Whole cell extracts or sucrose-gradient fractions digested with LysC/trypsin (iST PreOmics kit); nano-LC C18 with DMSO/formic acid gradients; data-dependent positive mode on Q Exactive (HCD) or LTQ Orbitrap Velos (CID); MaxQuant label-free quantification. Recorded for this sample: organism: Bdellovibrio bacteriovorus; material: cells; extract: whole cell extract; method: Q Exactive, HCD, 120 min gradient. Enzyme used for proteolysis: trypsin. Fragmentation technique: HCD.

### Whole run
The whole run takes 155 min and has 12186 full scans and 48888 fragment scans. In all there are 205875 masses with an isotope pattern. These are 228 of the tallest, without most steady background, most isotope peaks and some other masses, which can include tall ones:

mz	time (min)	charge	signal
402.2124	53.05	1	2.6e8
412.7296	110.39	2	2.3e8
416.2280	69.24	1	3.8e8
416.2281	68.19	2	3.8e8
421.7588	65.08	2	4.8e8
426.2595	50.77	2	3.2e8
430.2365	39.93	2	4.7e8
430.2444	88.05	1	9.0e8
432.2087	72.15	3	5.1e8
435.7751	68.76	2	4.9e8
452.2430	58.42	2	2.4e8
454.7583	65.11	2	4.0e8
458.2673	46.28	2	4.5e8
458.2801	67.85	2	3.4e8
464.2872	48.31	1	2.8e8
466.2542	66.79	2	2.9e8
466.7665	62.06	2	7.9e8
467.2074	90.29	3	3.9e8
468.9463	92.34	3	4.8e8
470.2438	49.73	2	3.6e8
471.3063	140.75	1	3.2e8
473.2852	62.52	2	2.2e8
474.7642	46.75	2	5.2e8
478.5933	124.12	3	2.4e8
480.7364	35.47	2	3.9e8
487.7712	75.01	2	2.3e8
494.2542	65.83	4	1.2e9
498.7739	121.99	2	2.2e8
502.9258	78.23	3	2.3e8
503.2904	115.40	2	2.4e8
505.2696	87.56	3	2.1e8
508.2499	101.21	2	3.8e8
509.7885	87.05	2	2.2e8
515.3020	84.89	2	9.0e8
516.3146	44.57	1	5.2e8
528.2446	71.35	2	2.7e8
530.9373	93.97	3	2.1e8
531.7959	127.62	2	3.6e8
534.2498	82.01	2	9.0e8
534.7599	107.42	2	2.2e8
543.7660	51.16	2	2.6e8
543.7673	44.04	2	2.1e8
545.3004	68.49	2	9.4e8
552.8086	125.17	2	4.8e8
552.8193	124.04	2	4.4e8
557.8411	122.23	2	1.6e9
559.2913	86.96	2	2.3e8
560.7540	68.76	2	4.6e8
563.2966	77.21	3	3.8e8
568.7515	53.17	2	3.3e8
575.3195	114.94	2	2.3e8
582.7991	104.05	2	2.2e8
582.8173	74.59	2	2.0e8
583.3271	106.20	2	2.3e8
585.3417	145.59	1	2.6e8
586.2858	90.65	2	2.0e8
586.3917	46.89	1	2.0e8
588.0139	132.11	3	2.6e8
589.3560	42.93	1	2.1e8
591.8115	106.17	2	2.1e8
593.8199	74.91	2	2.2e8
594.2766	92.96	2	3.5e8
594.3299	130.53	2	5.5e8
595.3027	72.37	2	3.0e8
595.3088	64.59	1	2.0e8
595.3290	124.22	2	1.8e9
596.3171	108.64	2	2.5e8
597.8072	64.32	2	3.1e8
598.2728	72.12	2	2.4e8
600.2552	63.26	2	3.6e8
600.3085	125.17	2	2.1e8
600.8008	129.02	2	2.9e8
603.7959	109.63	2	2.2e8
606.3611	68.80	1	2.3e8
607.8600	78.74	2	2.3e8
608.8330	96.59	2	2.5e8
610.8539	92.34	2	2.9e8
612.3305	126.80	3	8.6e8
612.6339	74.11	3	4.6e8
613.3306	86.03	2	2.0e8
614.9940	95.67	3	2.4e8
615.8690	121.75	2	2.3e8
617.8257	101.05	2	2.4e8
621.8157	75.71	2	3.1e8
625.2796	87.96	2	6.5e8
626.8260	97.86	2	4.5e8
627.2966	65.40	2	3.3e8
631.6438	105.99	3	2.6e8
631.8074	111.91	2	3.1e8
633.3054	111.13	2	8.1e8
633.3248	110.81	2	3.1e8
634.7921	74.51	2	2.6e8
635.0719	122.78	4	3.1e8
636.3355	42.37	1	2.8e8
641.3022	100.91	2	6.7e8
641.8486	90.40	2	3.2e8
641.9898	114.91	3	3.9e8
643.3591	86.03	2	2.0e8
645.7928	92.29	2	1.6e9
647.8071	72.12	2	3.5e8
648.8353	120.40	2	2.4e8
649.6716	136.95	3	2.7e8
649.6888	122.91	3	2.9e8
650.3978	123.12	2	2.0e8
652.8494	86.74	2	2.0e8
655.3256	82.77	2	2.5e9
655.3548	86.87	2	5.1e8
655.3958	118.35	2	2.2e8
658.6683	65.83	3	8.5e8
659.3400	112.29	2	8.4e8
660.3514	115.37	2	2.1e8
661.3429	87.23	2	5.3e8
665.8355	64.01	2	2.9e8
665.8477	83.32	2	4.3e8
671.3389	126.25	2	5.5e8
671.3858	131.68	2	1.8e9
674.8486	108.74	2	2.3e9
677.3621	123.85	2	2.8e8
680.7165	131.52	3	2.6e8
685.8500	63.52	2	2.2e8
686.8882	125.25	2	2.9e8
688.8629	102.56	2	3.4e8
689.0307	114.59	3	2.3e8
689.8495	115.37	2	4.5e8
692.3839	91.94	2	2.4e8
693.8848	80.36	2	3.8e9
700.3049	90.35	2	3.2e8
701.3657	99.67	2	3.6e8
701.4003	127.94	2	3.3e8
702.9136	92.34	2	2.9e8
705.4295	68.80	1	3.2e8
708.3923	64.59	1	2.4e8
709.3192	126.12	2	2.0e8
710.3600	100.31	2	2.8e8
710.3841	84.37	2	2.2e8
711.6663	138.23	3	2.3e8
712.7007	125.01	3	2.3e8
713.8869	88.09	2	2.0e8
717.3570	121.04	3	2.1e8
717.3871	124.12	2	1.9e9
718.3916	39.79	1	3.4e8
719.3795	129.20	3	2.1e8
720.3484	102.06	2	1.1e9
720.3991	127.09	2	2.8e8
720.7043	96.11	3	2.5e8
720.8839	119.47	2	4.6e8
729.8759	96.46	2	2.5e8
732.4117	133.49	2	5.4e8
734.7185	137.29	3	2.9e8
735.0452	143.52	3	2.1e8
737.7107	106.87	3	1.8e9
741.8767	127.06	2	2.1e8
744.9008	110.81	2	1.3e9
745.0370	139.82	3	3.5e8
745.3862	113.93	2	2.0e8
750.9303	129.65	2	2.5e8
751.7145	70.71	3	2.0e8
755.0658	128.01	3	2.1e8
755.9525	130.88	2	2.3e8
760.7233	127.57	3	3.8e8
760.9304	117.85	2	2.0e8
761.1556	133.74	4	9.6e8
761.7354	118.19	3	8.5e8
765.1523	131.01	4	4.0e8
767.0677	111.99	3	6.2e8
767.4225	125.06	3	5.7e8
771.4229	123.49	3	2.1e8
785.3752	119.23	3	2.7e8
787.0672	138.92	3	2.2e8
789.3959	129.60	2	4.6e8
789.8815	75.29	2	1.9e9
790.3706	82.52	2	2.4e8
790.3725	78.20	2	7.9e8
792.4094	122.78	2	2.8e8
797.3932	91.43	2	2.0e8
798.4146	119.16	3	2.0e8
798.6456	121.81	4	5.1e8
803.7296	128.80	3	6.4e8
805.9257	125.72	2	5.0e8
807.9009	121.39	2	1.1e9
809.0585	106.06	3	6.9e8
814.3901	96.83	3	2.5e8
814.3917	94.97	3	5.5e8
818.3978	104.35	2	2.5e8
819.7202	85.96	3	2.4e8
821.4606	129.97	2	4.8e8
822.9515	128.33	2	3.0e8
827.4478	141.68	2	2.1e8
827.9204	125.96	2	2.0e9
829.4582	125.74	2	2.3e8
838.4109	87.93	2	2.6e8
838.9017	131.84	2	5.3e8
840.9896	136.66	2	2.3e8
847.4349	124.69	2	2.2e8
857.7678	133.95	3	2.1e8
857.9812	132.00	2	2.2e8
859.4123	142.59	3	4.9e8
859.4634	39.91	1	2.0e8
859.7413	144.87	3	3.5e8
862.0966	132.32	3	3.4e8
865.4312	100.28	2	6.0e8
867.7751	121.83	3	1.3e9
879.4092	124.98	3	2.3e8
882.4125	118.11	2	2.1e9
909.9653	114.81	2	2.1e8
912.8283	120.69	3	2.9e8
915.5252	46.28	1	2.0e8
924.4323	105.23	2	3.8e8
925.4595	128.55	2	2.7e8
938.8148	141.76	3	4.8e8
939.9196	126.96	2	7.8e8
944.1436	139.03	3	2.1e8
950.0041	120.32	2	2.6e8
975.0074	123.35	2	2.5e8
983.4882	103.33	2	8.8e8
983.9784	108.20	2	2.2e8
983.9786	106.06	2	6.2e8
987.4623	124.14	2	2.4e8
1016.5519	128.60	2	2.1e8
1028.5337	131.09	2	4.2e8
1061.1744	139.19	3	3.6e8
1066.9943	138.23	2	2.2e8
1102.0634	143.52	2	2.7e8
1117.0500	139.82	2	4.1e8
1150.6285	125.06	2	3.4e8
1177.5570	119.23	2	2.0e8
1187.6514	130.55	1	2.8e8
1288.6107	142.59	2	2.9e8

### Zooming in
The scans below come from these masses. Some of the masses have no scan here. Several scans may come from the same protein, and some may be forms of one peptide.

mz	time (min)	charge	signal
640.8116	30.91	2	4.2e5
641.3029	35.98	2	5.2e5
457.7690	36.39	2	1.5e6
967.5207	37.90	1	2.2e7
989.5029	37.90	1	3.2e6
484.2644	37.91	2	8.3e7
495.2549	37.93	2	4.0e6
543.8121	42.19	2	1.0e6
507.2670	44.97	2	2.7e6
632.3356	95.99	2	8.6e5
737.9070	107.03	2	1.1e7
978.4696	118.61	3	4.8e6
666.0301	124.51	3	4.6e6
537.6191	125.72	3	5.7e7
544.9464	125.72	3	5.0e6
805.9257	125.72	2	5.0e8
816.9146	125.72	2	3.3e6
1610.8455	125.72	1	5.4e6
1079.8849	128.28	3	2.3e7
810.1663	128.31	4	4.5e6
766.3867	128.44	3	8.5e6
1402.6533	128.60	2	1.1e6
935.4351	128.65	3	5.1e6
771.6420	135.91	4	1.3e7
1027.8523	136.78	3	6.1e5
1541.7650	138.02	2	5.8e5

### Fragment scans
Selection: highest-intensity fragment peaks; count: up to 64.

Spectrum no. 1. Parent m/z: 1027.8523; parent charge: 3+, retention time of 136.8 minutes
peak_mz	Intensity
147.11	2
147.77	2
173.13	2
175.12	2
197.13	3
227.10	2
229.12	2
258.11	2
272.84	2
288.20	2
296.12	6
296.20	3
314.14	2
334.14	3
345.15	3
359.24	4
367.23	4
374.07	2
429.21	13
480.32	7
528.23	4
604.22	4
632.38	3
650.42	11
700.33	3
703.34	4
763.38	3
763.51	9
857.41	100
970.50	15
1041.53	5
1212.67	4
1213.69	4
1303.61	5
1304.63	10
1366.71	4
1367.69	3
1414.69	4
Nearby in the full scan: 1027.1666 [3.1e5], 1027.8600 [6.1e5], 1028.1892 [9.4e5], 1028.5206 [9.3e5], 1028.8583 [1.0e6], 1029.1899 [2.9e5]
Peak annotations: y1 (175.12) | y2 (288.20) | y3 (359.24) | y6 (703.34) | y8 (857.41) | y8²⁺ (429.21) | y9 (970.50) | y10 (1041.53) | y12 (1303.61) | b5 (480.32) | b7 (650.42) | b8 (763.51) | b14 (1366.71) | PV internal (197.13) | PE internal (227.10) | PES-H2O internal (296.12) | PVV internal (296.20) | PES internal (314.14) | DFA internal (334.14) | GIPV internal (367.23) | PESVD internal (528.23)
First choice: LGIPVVAIADTNSDPESVDFAIPGNDDAIR, 90%
Source protein: Small ribosomal subunit protein uS2 (rpsB, Q6MGY6)

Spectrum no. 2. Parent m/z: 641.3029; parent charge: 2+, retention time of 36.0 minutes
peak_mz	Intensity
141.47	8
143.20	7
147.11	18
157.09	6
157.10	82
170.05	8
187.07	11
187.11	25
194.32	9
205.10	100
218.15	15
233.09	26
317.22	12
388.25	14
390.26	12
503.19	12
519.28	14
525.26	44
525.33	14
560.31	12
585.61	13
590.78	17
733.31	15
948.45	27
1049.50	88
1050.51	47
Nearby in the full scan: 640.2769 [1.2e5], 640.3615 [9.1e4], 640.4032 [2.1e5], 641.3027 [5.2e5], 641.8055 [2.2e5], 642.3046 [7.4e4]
Peak annotations: y1 (147.11) | y2 (218.15) | y3 (317.22) | y5 (519.28) | y8 (948.45) | y9 (1049.50) | y9²⁺ (525.26) | y10²⁺ (590.78) | b2 (233.09) | a2 (205.10)
First choice: TMTDK[Carboxymethyl]QSDVAK, 70%
Source protein: Small ribosomal subunit protein uS2 (rpsB, Q6MGY6), if the peptide is right

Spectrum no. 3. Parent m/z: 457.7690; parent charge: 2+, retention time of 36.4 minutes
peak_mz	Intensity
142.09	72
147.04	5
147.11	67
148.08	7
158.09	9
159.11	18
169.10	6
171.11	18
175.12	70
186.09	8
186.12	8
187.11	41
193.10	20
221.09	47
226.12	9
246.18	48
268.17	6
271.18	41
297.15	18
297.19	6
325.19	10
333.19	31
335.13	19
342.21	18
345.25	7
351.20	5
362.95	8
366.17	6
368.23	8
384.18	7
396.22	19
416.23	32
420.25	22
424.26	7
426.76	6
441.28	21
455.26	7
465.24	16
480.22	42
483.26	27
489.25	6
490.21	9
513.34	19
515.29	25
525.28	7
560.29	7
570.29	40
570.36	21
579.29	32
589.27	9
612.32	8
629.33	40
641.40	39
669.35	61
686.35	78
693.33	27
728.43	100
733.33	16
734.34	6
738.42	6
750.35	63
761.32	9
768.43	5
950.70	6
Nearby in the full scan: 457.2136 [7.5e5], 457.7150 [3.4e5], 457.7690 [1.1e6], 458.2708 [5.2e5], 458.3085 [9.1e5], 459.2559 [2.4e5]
Peak annotations: y1 (147.11) | y2 (246.18) | y3 (345.25) | y5 (513.34) | y6 (570.36) | y7 (641.40) | y8 (728.43) | b6 (570.29) | b7 (669.35) | b8 (768.43) | b4-H2O (384.18) | a1 (159.11) | AGP internal (226.12) | PAV internal (268.17) | AGPA internal (297.15) | GPAV internal (325.19)
First choice: K[Carboxymethyl]SAGPAVVK, 75%
Source protein: Small ribosomal subunit protein uS2 (rpsB, Q6MGY6), if the peptide is right

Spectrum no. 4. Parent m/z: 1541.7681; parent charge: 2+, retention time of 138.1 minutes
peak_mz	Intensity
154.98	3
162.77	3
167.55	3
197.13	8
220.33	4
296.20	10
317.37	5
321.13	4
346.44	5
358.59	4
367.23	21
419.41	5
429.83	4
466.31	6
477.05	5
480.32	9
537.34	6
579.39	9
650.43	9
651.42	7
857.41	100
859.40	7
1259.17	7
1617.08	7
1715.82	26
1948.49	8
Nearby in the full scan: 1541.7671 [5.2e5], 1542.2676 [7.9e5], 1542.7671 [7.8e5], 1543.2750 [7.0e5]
Peak annotations: y8 (857.41) | y16 (1715.82) | b5 (480.32) | b6 (579.39) | b7 (650.43) | PV internal (197.13) | PVV internal (296.20) | GIPV internal (367.23)
First choice: LGIPVVAIADTN[Deamidated]SDPESVDFAIPGNDDAIR, 30% / LGIPVVAIADTNSDPESVDFAIPGNDDAIR isolated at M+1, 25%
Source protein: Small ribosomal subunit protein uS2 (rpsB, Q6MGY6), if the peptide is right

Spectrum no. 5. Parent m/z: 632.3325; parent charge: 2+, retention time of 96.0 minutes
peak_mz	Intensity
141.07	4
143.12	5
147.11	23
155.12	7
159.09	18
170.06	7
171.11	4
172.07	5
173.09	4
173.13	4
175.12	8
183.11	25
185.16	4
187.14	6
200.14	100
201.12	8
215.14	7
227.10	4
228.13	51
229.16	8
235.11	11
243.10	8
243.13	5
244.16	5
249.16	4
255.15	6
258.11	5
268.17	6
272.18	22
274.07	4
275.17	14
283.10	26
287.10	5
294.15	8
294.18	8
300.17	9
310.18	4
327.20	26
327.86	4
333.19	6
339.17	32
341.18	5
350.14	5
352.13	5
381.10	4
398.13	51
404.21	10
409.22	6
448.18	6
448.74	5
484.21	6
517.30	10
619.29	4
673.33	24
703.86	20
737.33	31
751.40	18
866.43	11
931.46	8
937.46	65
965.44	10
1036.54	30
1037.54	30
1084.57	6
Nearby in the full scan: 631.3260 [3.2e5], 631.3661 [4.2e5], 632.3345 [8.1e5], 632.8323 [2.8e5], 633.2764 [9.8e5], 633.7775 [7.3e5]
Peak annotations: y1 (147.11) | y3 (275.17) | y4 (404.21) | y5 (517.30) | y7 (751.40) | y8 (866.43) | y9 (937.46) | y10 (1036.54) | b2 (228.13) | b3 (327.20) | y2-NH3 (201.12) | b3-NH3 (310.18) | a2 (200.14) | VA-CO internal (143.12) | VA internal (171.11) | LE-CO internal (215.14) | AY internal (235.11) | LE internal (243.13) | ADA internal (258.11) | DAY internal (350.14) | y10 13C (1037.54)
First choice: NLVADAYLEGAK, 99%
Source protein: Small ribosomal subunit protein uS2 (rpsB, Q6MGY6)

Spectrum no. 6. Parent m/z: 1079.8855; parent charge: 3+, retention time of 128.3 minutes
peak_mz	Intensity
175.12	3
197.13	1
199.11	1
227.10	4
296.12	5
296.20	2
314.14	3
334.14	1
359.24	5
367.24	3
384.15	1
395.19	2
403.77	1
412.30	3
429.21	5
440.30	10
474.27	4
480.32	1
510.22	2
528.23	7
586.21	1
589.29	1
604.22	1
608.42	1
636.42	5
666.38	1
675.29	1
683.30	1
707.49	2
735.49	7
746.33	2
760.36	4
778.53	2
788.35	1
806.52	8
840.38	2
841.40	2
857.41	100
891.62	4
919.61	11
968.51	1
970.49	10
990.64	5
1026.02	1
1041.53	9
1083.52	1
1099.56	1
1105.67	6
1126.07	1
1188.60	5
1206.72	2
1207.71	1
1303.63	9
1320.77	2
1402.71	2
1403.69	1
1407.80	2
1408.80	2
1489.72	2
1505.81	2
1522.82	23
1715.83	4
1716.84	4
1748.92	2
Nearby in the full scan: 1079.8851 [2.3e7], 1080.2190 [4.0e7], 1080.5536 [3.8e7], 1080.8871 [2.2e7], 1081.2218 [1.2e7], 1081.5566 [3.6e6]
Relative to scan 1, this peptide measures about 156.10 Da heavier. The peaks in common include that scan's y1, y3, y8, y8²⁺, y9, y10 and y12. Shifted by that mass: that scan's b5 to 636.42 (b6 here), b7 to 806.52 (b8 here), b8 to 919.61 (b9 here), b14 to 1522.82 (b15 here).
Peak annotations: y1 (175.12) | y3 (359.24) | y4 (474.27) | y5 (589.29) | y7 (760.36) | y8 (857.41) | y8²⁺ (429.21) | y9 (970.49) | y10 (1041.53) | y11 (1188.60) | y12 (1303.63) | y13 (1402.71) | y14 (1489.72) | y16 (1715.83) | b4 (440.30) | b6 (636.42) | b7 (735.49) | b8 (806.52) | b8²⁺ (403.77) | b9 (919.61) | b10 (990.64) | b11 (1105.67) | b12 (1206.72) | b13 (1320.77) | b14 (1407.80) | b15 (1522.82) | b17 (1748.92) | y8-NH3 (840.38) | b15-NH3 (1505.81) | b22-NH3²⁺ (1126.07) | a4 (412.30) | a6 (608.42) | a7 (707.49) | a8 (778.53) | a9 (891.62) | PV internal (197.13) | PE-CO internal (199.11) | PE internal (227.10) | PES-H2O internal (296.12) | PVV internal (296.20) | PES internal (314.14) | DFA internal (334.14) | GIPV internal (367.24) | PGND internal (384.15) | PVVAI internal (480.32) | PESVD internal (528.23) | PESVDF internal (675.29) | b14 13C (1408.80) | y16 13C (1716.84)
First choice: RLGIPVVAIADTNSDPESVDFAIPGNDDAIR, 99%
Source protein: Small ribosomal subunit protein uS2 (rpsB, Q6MGY6)

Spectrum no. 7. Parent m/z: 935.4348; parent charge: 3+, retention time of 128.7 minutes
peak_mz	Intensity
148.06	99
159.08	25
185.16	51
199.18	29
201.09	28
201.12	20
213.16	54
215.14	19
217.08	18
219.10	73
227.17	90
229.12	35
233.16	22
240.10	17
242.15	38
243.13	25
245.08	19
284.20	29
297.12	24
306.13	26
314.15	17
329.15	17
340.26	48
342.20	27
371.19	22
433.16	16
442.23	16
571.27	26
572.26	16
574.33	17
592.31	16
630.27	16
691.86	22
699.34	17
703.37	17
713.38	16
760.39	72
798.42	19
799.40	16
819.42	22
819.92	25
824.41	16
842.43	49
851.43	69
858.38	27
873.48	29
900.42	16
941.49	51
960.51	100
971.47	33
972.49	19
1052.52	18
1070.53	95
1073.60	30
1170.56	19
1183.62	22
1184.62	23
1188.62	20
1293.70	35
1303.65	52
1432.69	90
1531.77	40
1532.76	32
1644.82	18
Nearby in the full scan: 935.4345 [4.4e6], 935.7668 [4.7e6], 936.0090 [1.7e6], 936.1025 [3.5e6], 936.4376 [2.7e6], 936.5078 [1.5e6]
Peak annotations: y1 (148.06) | y2 (219.10) | y3 (306.13) | b2 (213.16) | b3 (284.20) | b8 (713.38) | b9 (842.43) | b10 (941.49) | b11 (1070.53) | b12 (1183.62) | y2-H2O (201.09) | b9-H2O (824.41) | b11-H2O (1052.52) | a2 (185.16) | VAA internal (242.15) | QGQ internal (314.15) | QAE internal (329.15) | VEI internal (342.20) | EIQ internal (371.19) | STDE internal (433.16) | EIQA internal (442.23) | b12 13C (1184.62)
First choice: LVAAGTAEEVEIQAELEQGQSTDESAE, 90%
Source protein: Small ribosomal subunit protein uS2 (rpsB, Q6MGY6)

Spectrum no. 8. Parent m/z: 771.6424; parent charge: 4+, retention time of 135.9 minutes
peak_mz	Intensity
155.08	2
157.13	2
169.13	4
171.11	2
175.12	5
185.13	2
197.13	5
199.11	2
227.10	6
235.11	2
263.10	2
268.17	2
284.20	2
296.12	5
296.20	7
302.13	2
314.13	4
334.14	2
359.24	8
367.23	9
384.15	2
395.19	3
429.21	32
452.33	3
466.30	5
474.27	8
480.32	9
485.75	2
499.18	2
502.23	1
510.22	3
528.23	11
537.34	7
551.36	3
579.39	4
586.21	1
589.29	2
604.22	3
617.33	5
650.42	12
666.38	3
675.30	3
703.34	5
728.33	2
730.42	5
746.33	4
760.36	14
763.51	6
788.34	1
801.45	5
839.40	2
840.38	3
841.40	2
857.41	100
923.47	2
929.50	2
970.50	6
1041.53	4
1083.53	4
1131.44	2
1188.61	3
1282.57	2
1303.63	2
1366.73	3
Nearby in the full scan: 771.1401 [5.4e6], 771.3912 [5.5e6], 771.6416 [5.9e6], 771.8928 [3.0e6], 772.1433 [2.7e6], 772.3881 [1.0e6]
Peak annotations: y1 (175.12) | y3 (359.24) | y4 (474.27) | y5 (589.29) | y6 (703.34) | y7 (760.36) | y8 (857.41) | y8²⁺ (429.21) | y9 (970.50) | y9²⁺ (485.75) | y10 (1041.53) | y11 (1188.61) | y12 (1303.63) | b2 (171.11) | b3 (284.20) | b5 (480.32) | b6 (579.39) | b7 (650.42) | b8 (763.51) | b14 (1366.73) | y8-H2O (839.40) | y8-NH3 (840.38) | PG internal (155.08) | AI-CO internal (157.13) | PV-CO internal (169.13) | AI internal (185.13) | PV internal (197.13) | PE-CO internal (199.11) | PE internal (227.10) | DF-CO internal (235.11) | DF internal (263.10) | GIP internal (268.17) | PES-H2O internal (296.12) | PVV internal (296.20) | SVD internal (302.13) | PES internal (314.13) | DFA internal (334.14) | GIPV internal (367.23) | PGND internal (384.15) | PGNDD internal (499.18) | PESVD internal (528.23) | PESVDF internal (675.30)
First choice: LGIPVVAIADTNSDPESVDFAIPGNDDAIR isolated at M+2, 99%
Source protein: Small ribosomal subunit protein uS2 (rpsB, Q6MGY6)

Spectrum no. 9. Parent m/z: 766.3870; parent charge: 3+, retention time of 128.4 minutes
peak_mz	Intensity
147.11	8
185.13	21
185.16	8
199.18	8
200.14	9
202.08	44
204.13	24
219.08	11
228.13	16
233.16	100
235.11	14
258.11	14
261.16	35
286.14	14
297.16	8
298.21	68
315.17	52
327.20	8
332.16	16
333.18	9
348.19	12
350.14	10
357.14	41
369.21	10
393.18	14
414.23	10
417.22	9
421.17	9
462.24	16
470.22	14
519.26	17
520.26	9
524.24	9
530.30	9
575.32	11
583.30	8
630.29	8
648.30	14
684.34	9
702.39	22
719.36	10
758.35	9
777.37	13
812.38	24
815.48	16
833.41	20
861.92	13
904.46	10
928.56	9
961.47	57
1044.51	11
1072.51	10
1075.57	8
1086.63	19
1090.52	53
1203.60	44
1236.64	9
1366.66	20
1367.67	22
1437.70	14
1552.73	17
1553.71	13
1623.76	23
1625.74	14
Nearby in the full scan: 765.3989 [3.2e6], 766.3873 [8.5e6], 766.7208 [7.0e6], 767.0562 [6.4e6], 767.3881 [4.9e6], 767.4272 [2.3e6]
Peak annotations: y1 (147.11) | y2 (204.13) | y3 (333.18) | y4 (519.26) | y5 (648.30) | y6 (833.41) | y6²⁺ (417.22) | y7 (904.46) | y8 (961.47) | y9 (1090.52) | y10 (1203.60) | y11 (1366.66) | y12 (1437.70) | y12²⁺ (719.36) | y13 (1552.73) | y14 (1623.76) | y14²⁺ (812.38) | y15²⁺ (861.92) | b2 (261.16) | b3 (348.19) | b4 (462.24) | b5 (575.32) | y3-H2O (315.17) | y5-H2O (630.29) | y9-H2O (1072.51) | a2 (233.16) | NL-CO internal (200.14) | SN internal (202.08) | NL internal (228.13) | FS internal (235.11) | ADA internal (258.11) | VAD internal (286.14) | NLV internal (327.20) | DAY internal (350.14) | SNLV internal (414.23) | ADAY internal (421.17) | y11 13C (1367.67)
First choice: LFSNLVADAYLEGAK[Carbamidomethyl]EWEGK, 90%
Source protein: Small ribosomal subunit protein uS2 (rpsB, Q6MGY6)

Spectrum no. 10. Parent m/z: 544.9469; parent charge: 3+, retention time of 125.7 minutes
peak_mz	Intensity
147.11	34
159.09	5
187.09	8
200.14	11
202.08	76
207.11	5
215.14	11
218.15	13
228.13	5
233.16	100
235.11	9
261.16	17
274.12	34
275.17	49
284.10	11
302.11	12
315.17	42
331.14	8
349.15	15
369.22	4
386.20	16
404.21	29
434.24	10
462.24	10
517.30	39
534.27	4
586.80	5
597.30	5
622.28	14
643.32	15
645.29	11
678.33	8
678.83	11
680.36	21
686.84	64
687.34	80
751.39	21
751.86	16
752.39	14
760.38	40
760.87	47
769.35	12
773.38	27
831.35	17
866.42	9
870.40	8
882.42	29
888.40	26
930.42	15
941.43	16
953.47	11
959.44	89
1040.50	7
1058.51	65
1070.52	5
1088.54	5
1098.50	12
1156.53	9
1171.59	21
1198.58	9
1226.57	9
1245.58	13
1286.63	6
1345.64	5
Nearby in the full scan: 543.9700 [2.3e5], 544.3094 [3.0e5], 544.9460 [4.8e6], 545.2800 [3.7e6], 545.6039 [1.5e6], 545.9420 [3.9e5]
Compared with scan 5, the neutral mass is about 369.17 Da heavier. Recurring here: that scan's y1, y3, y4, y5 and y7.
Peak annotations: y1 (147.11) | y2 (218.15) | y3 (275.17) | y4 (404.21) | y5 (517.30) | y6 (680.36) | y7 (751.39) | y8 (888.40) | y9 (959.44) | y10 (1058.51) | y11 (1171.59) | y12²⁺ (643.32) | y13²⁺ (686.84) | y14²⁺ (760.38) | b2 (261.16) | b4 (462.24) | b8 (882.42) | b9 (953.47) | y2-H2O (200.14) | y4-H2O (386.20) | y8-H2O (870.40) | y9-H2O (941.43) | y10-H2O (1040.50) | y13-NH3²⁺ (678.33) | y14-NH3²⁺ (751.86) | a2 (233.16) | a4 (434.24) | SN internal (202.08) | FS-CO internal (207.11) | NL internal (228.13) | FS internal (235.11) | SNL internal (315.17) | FSN-H2O internal (331.14) | FSN internal (349.15) | y13-NH3²⁺ 13C (678.83) | y13²⁺ 13C (687.34) | y14²⁺ 13C (760.87)
First choice: LFSNLVADAYLEGAK plus a sodium ion in place of a proton (+21.982 Da), site not determined, 90%
Source protein: Small ribosomal subunit protein uS2 (rpsB, Q6MGY6)

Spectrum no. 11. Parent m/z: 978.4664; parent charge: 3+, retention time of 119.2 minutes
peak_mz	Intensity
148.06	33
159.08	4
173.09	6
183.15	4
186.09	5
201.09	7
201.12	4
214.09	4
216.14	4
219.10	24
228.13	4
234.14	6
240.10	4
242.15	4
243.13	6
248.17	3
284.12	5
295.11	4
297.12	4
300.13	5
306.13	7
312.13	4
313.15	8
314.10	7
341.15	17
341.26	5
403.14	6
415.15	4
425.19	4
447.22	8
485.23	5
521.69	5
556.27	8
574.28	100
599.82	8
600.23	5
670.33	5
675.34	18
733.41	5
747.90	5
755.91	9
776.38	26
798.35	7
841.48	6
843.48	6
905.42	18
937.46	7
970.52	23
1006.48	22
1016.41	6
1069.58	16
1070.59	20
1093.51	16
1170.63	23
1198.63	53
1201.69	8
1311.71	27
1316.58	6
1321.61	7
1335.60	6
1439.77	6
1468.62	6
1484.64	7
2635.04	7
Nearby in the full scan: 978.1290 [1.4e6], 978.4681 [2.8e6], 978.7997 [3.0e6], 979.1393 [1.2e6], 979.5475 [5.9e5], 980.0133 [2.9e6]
Peak annotations: y1 (148.06) | y2 (219.10) | y3 (306.13) | b3 (341.26) | b9 (841.48) | b10 (970.52) | b11 (1069.58) | b12 (1198.63) | b12²⁺ (599.82) | b13 (1311.71) | b14 (1439.77) | b15²⁺ (755.91) | y2-H2O (201.09) | a12 (1170.63) | VAA internal (242.15) | DESA internal (403.14) | b11 13C (1070.59)
First choice: KLVAAGTAEEVEIQAELEQGQSTDESAE isolated at M+1, 70% / KLVAAGTAEEVEIQAELEQ[Deamidated]GQSTDESAE, 10% / KLVAAGTAEEVEIQAELEQGQ[Deamidated]STDESAE, 10%
Source protein: Small ribosomal subunit protein uS2 (rpsB, Q6MGY6)

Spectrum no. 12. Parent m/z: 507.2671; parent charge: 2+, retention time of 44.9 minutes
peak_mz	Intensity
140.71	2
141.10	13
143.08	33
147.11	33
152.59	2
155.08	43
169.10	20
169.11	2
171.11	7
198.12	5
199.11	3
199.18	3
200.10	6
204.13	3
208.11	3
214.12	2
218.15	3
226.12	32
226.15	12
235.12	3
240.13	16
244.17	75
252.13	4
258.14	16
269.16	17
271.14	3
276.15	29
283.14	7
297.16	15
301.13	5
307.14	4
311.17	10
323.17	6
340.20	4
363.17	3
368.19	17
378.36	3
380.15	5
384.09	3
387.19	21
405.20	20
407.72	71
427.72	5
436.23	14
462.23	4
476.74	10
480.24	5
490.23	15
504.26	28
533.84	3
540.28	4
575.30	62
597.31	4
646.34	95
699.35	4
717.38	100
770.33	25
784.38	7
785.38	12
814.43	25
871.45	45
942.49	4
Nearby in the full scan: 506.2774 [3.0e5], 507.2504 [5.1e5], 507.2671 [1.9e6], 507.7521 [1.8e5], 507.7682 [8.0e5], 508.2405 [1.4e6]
Peak annotations: -
First choice: not identified

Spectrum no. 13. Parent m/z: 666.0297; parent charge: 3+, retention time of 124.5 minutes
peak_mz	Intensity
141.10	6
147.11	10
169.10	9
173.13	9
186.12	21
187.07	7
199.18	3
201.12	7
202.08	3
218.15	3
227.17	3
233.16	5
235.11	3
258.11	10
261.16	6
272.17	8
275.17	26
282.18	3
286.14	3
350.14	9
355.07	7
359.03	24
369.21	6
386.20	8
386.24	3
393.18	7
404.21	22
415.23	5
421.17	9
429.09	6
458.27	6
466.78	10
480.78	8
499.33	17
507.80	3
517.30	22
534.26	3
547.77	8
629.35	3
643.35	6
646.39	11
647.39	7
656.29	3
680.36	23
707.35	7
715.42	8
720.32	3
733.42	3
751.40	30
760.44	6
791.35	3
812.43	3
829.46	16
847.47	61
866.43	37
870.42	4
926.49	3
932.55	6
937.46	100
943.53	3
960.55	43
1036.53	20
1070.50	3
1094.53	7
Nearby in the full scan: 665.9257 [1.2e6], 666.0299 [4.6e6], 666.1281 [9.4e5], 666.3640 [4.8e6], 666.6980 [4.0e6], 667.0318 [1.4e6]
Compared with scan 5, the neutral mass is about 732.42 Da heavier. Recurring here: that scan's y1, y3, y4, y5, y7, y8, y9 and y10. Moved by the same mass: that scan's b2 to 960.55 (b8 here).
Peak annotations: y1 (147.11) | y2 (218.15) | y3 (275.17) | y4 (404.21) | y5 (517.30) | y6 (680.36) | y7 (751.40) | y8 (866.43) | y9 (937.46) | y10 (1036.53) | b2 (201.12) | b3 (386.24) | b4 (499.33) | b5 (646.39) | b6 (733.42) | b7 (847.47) | b8 (960.55) | b8²⁺ (480.78) | y4-H2O (386.20) | b3-NH3 (369.21) | b6-H2O (715.42) | b7-H2O (829.46) | b7-H2O²⁺ (415.23) | b8-NH3 (943.53) | a2 (173.13) | a8 (932.55) | AD internal (187.07) | SN internal (202.08) | LF-CO internal (233.16) | FS internal (235.11) | ADA internal (258.11) | LF internal (261.16) | VAD internal (286.14) | DAY internal (350.14) | ADAY internal (421.17)
First choice: SIK[Carbamidomethyl]LFSNLVADAYLEGAK, 75%
Source protein: Small ribosomal subunit protein uS2 (rpsB, Q6MGY6), if the peptide is right

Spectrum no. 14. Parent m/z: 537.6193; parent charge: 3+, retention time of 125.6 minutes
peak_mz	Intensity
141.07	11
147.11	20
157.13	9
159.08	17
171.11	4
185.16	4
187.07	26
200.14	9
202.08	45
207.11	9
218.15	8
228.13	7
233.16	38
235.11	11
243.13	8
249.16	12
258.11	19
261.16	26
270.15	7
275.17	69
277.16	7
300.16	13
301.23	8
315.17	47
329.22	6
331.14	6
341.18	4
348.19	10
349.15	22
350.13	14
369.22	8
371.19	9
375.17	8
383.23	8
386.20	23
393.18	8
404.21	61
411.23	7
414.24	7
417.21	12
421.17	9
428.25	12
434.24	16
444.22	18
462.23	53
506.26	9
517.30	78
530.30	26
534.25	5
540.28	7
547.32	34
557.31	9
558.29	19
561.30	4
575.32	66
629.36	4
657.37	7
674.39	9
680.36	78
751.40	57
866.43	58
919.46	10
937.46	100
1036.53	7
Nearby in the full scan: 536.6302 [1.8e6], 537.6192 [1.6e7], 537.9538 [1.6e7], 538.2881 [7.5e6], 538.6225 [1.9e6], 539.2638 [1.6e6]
Against scan 10, the neutral mass is about 21.98 Da lighter. The peaks in common include that scan's b4, y1, y2, y3, y4, y5, y6 and y7. Moved by the same mass: scan 10's y8 to 866.43, y9 to 937.46, y10 to 1036.53.
Peak annotations: y1 (147.11) | y2 (218.15) | y3 (275.17) | y4 (404.21) | y5 (517.30) | y6 (680.36) | y7 (751.40) | y8 (866.43) | y9 (937.46) | y10 (1036.53) | b2 (261.16) | b3 (348.19) | b4 (462.23) | b5 (575.32) | b6 (674.39) | y2-H2O (200.14) | y4-H2O (386.20) | y9-H2O (919.46) | b4-H2O (444.22) | b5-NH3 (558.29) | b6-NH3 (657.37) | a2 (233.16) | a4 (434.24) | a5 (547.32) | AD-CO internal (159.08) | VA internal (171.11) | AD internal (187.07) | SN internal (202.08) | FS-CO internal (207.11) | NL internal (228.13) | FS internal (235.11) | LE internal (243.13) | YL-CO internal (249.16) | ADA internal (258.11) | YL internal (277.16) | LEG internal (300.16) | SNL internal (315.17) | FSN-H2O internal (331.14) | FSN internal (349.15) | DAY internal (350.13) | LEGA internal (371.19) | SNLV internal (414.24) | ADAY internal (421.17)
First choice: LFSNLVADAYLEGAK, 99%
Source protein: Small ribosomal subunit protein uS2 (rpsB, Q6MGY6)

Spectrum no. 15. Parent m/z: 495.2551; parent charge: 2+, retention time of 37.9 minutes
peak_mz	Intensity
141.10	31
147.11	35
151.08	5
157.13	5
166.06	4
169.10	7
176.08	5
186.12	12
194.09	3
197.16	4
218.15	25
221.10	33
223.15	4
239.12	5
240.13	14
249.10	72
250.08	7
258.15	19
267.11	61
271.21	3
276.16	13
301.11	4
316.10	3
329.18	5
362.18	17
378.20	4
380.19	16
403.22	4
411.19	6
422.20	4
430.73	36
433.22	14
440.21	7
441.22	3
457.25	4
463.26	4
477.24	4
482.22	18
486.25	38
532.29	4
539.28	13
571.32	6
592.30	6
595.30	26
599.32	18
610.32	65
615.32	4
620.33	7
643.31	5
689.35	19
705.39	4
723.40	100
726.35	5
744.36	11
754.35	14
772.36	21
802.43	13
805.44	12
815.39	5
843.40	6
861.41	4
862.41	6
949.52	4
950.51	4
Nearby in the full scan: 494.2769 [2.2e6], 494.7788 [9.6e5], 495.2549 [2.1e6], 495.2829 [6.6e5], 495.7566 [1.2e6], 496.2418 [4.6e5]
Peak annotations: y1 (147.11) | y2 (218.15) | y4 (440.21) | y5 (539.28) | y6 (610.32) | y7 (723.40) | y8²⁺ (430.73) | b2 (267.11) | b3 (380.19) | b7 (772.36) | b8 (843.40) | b8²⁺ (422.20) | y6-H2O (592.30) | y7-H2O (705.39) | b2-H2O (249.10) | b3-H2O (362.18) | b4-H2O (433.22) | b5-H2O (532.29) | b7-H2O (754.35) | a2 (239.12) | precursor-H2O²⁺ (486.25)
First choice: EHIAVAEAK with a sodium ion in place of a proton (+21.982 Da) (unlocalised), 90%
Source protein: Small ribosomal subunit protein uS2 (rpsB, Q6MGY6)

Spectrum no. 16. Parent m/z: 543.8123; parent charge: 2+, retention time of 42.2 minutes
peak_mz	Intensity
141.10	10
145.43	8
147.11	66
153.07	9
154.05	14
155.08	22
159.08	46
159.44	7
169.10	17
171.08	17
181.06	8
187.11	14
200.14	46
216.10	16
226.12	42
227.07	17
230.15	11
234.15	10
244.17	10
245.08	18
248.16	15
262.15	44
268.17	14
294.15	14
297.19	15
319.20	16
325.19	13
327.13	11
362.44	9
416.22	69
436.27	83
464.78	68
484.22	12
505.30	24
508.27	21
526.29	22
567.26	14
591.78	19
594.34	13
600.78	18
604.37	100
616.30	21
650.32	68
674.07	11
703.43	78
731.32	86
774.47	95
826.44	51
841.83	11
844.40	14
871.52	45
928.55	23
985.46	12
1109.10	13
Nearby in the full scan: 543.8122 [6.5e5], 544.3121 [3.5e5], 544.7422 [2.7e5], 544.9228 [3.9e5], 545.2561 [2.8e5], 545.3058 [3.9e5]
Peak annotations: y1 (147.11) | y2 (248.16) | y3 (319.20) | y4 (505.30) | y5 (604.37) | y6 (703.43) | y7 (774.47) | y8 (871.52) | y8²⁺ (436.27) | y9 (928.55) | y9²⁺ (464.78) | b2 (159.08) | b3 (216.10) | y2-H2O (230.15) | PA-CO internal (141.10) | GP internal (155.08) | PA internal (169.10) | AGP internal (226.12) | PAV internal (268.17) | GPAV internal (325.19)
First choice: SAGPAVVK[Carboxymethyl]ATK, 75%
Source protein: Small ribosomal subunit protein uS2 (rpsB, Q6MGY6), if the peptide is right

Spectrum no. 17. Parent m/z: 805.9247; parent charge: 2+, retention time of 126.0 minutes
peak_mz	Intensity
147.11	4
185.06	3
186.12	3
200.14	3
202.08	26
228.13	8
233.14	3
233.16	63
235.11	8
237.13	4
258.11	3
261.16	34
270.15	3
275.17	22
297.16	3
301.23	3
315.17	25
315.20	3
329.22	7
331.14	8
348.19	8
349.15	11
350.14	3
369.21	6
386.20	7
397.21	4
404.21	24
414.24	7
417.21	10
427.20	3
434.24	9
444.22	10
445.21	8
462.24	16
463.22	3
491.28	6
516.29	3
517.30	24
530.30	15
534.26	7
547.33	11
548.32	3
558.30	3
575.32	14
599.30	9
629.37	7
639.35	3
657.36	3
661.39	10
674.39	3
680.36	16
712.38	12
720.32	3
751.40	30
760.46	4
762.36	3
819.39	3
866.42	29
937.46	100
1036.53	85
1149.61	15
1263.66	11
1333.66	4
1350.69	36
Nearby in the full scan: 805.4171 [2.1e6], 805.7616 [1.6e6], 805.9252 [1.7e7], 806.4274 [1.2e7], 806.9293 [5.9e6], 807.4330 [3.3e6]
Same neutral mass as scan 14, at another charge and at about the same time. The peaks in common include that scan's y3, y4, y5, y6, y7, y8, y9 and y10.
Peak annotations: y1 (147.11) | y3 (275.17) | y4 (404.21) | y5 (517.30) | y6 (680.36) | y7 (751.40) | y8 (866.42) | y9 (937.46) | y10 (1036.53) | y11 (1149.61) | y12 (1263.66) | y13 (1350.69) | b2 (261.16) | b3 (348.19) | b4 (462.24) | b5 (575.32) | b6 (674.39) | y2-H2O (200.14) | y4-H2O (386.20) | y13-NH3 (1333.66) | b4-H2O (444.22) | b4-NH3 (445.21) | b6-NH3 (657.36) | a2 (233.16) | a4 (434.24) | a5 (547.33) | SN internal (202.08) | NL internal (228.13) | FS internal (235.11) | ADA internal (258.11) | SNL-H2O internal (297.16) | SNL internal (315.17) | FSN-H2O internal (331.14) | FSN internal (349.15) | DAY internal (350.14) | SNLV internal (414.24)
First choice: LFSNLVADAYLEGAK, 99%
Source protein: Small ribosomal subunit protein uS2 (rpsB, Q6MGY6)

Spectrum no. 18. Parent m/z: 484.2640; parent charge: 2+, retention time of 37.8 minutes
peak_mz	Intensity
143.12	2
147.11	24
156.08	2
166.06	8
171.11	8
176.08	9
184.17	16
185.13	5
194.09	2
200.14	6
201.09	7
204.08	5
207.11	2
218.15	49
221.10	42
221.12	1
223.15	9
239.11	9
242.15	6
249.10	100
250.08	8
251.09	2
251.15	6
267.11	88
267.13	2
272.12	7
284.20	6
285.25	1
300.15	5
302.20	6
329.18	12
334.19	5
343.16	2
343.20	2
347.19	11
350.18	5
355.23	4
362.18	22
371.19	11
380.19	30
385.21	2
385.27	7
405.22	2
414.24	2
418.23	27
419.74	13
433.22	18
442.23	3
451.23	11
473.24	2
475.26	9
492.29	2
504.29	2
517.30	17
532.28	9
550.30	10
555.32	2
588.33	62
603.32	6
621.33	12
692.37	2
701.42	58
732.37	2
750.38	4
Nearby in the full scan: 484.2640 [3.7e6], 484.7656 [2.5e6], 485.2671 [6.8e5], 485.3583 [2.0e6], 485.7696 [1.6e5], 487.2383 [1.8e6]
Against scan 15, this peptide measures about 21.98 Da lighter. The peaks in common include scan 15's b2, b3, y1 and y2. Shifted by that mass: that scan's b7 to 750.38, y4 to 418.23, y5 to 517.30, y6 to 588.33, y7 to 701.42.
Peak annotations: y1 (147.11) | y2 (218.15) | y3 (347.19) | y4 (418.23) | y5 (517.30) | y6 (588.33) | y7 (701.42) | y8²⁺ (419.74) | b2 (267.11) | b3 (380.19) | b4 (451.23) | b5 (550.30) | b6 (621.33) | b7 (750.38) | y2-H2O (200.14) | y3-H2O (329.18) | b2-H2O (249.10) | b3-H2O (362.18) | b4-H2O (433.22) | b5-H2O (532.28) | b6-H2O (603.32) | b7-H2O (732.37) | a2 (239.11) | precursor-H2O²⁺ (475.26) | AV-CO internal (143.12) | AV internal (171.11) | IA internal (185.13) | AE internal (201.09) | HI-CO internal (223.15) | AVA internal (242.15) | HI internal (251.15) | AEA internal (272.12) | IAV internal (284.20) | VAE internal (300.15) | IAVA internal (355.23) | AVAE internal (371.19)
First choice: EHIAVAEAK, 99%
Source protein: Small ribosomal subunit protein uS2 (rpsB, Q6MGY6)

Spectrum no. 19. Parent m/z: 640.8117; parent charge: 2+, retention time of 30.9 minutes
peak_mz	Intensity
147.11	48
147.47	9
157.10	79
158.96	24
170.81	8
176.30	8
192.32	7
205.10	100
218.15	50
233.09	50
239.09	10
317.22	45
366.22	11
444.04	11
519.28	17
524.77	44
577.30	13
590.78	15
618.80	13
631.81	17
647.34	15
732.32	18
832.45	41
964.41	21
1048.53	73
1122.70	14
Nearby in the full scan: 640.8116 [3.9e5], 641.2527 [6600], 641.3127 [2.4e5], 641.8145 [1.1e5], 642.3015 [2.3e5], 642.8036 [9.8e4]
Peak annotations: y1 (147.11) | y2 (218.15) | y3 (317.22) | y5 (519.28) | y6 (647.34) | y7 (832.45) | y9 (1048.53) | y9²⁺ (524.77) | b2 (233.09) | b8 (964.41) | a2 (205.10) | precursor-H2O²⁺ (631.81)
First choice: TMTDK[Carbamidomethyl]QSDVAK, 75%
Source protein: Small ribosomal subunit protein uS2 (rpsB, Q6MGY6), if the peptide is right

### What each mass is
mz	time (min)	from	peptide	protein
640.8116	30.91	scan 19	TMTDK[Carbamidomethyl]QSDVAK (uncertain)	rpsB, if the peptide is right
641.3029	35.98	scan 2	TMTDK[Carboxymethyl]QSDVAK (uncertain)	rpsB, if the peptide is right
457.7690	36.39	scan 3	K[Carboxymethyl]SAGPAVVK (uncertain)	rpsB, if the peptide is right
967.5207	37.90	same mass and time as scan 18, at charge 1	EHIAVAEAK	rpsB
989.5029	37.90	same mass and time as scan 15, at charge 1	EHIAVAEAK, carrying a sodium ion in place of a proton (+21.982 Da) at an undetermined site	rpsB
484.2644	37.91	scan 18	EHIAVAEAK	rpsB
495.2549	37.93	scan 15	EHIAVAEAK plus a sodium ion in place of a proton (+21.982 Da), site not determined	rpsB
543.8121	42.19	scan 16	SAGPAVVK[Carboxymethyl]ATK (uncertain)	rpsB, if the peptide is right
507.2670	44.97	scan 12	no label	-
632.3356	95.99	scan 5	NLVADAYLEGAK	rpsB
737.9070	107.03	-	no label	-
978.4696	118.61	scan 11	KLVAAGTAEEVEIQAELEQGQSTDESAE isolated at M+1 (uncertain)	rpsB
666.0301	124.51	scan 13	SIK[Carbamidomethyl]LFSNLVADAYLEGAK (uncertain)	rpsB, if the peptide is right
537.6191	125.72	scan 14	LFSNLVADAYLEGAK	rpsB
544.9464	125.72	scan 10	LFSNLVADAYLEGAK, carrying a sodium ion in place of a proton (+21.982 Da) at an undetermined site	rpsB
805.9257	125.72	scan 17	LFSNLVADAYLEGAK	rpsB
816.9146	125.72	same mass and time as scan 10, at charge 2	LFSNLVADAYLEGAK with a sodium ion in place of a proton (+21.982 Da); the site is not settled	rpsB
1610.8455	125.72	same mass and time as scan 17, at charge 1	LFSNLVADAYLEGAK	rpsB
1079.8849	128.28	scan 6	RLGIPVVAIADTNSDPESVDFAIPGNDDAIR	rpsB
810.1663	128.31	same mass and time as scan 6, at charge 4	RLGIPVVAIADTNSDPESVDFAIPGNDDAIR	rpsB
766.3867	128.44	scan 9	LFSNLVADAYLEGAK[Carbamidomethyl]EWEGK	rpsB
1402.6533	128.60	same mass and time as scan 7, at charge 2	LVAAGTAEEVEIQAELEQGQSTDESAE	rpsB
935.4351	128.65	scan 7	LVAAGTAEEVEIQAELEQGQSTDESAE	rpsB
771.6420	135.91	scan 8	LGIPVVAIADTNSDPESVDFAIPGNDDAIR isolated at M+2	rpsB
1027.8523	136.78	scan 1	LGIPVVAIADTNSDPESVDFAIPGNDDAIR	rpsB
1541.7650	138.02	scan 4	LGIPVVAIADTN[Deamidated]SDPESVDFAIPGNDDAIR (only a guess)	rpsB, if the peptide is right

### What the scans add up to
- Scans 1, 5, 6, 7, 8, 9, 10, 11, 14, 15, 17 and 18: 8 peptides of Small ribosomal subunit protein uS2 (rpsB, Q6MGY6). These scans cover residues 169-208, 212-231 and 286-313 of its 313 residues. Scans 2, 3, 4, 13, 16 and 19 may belong here too.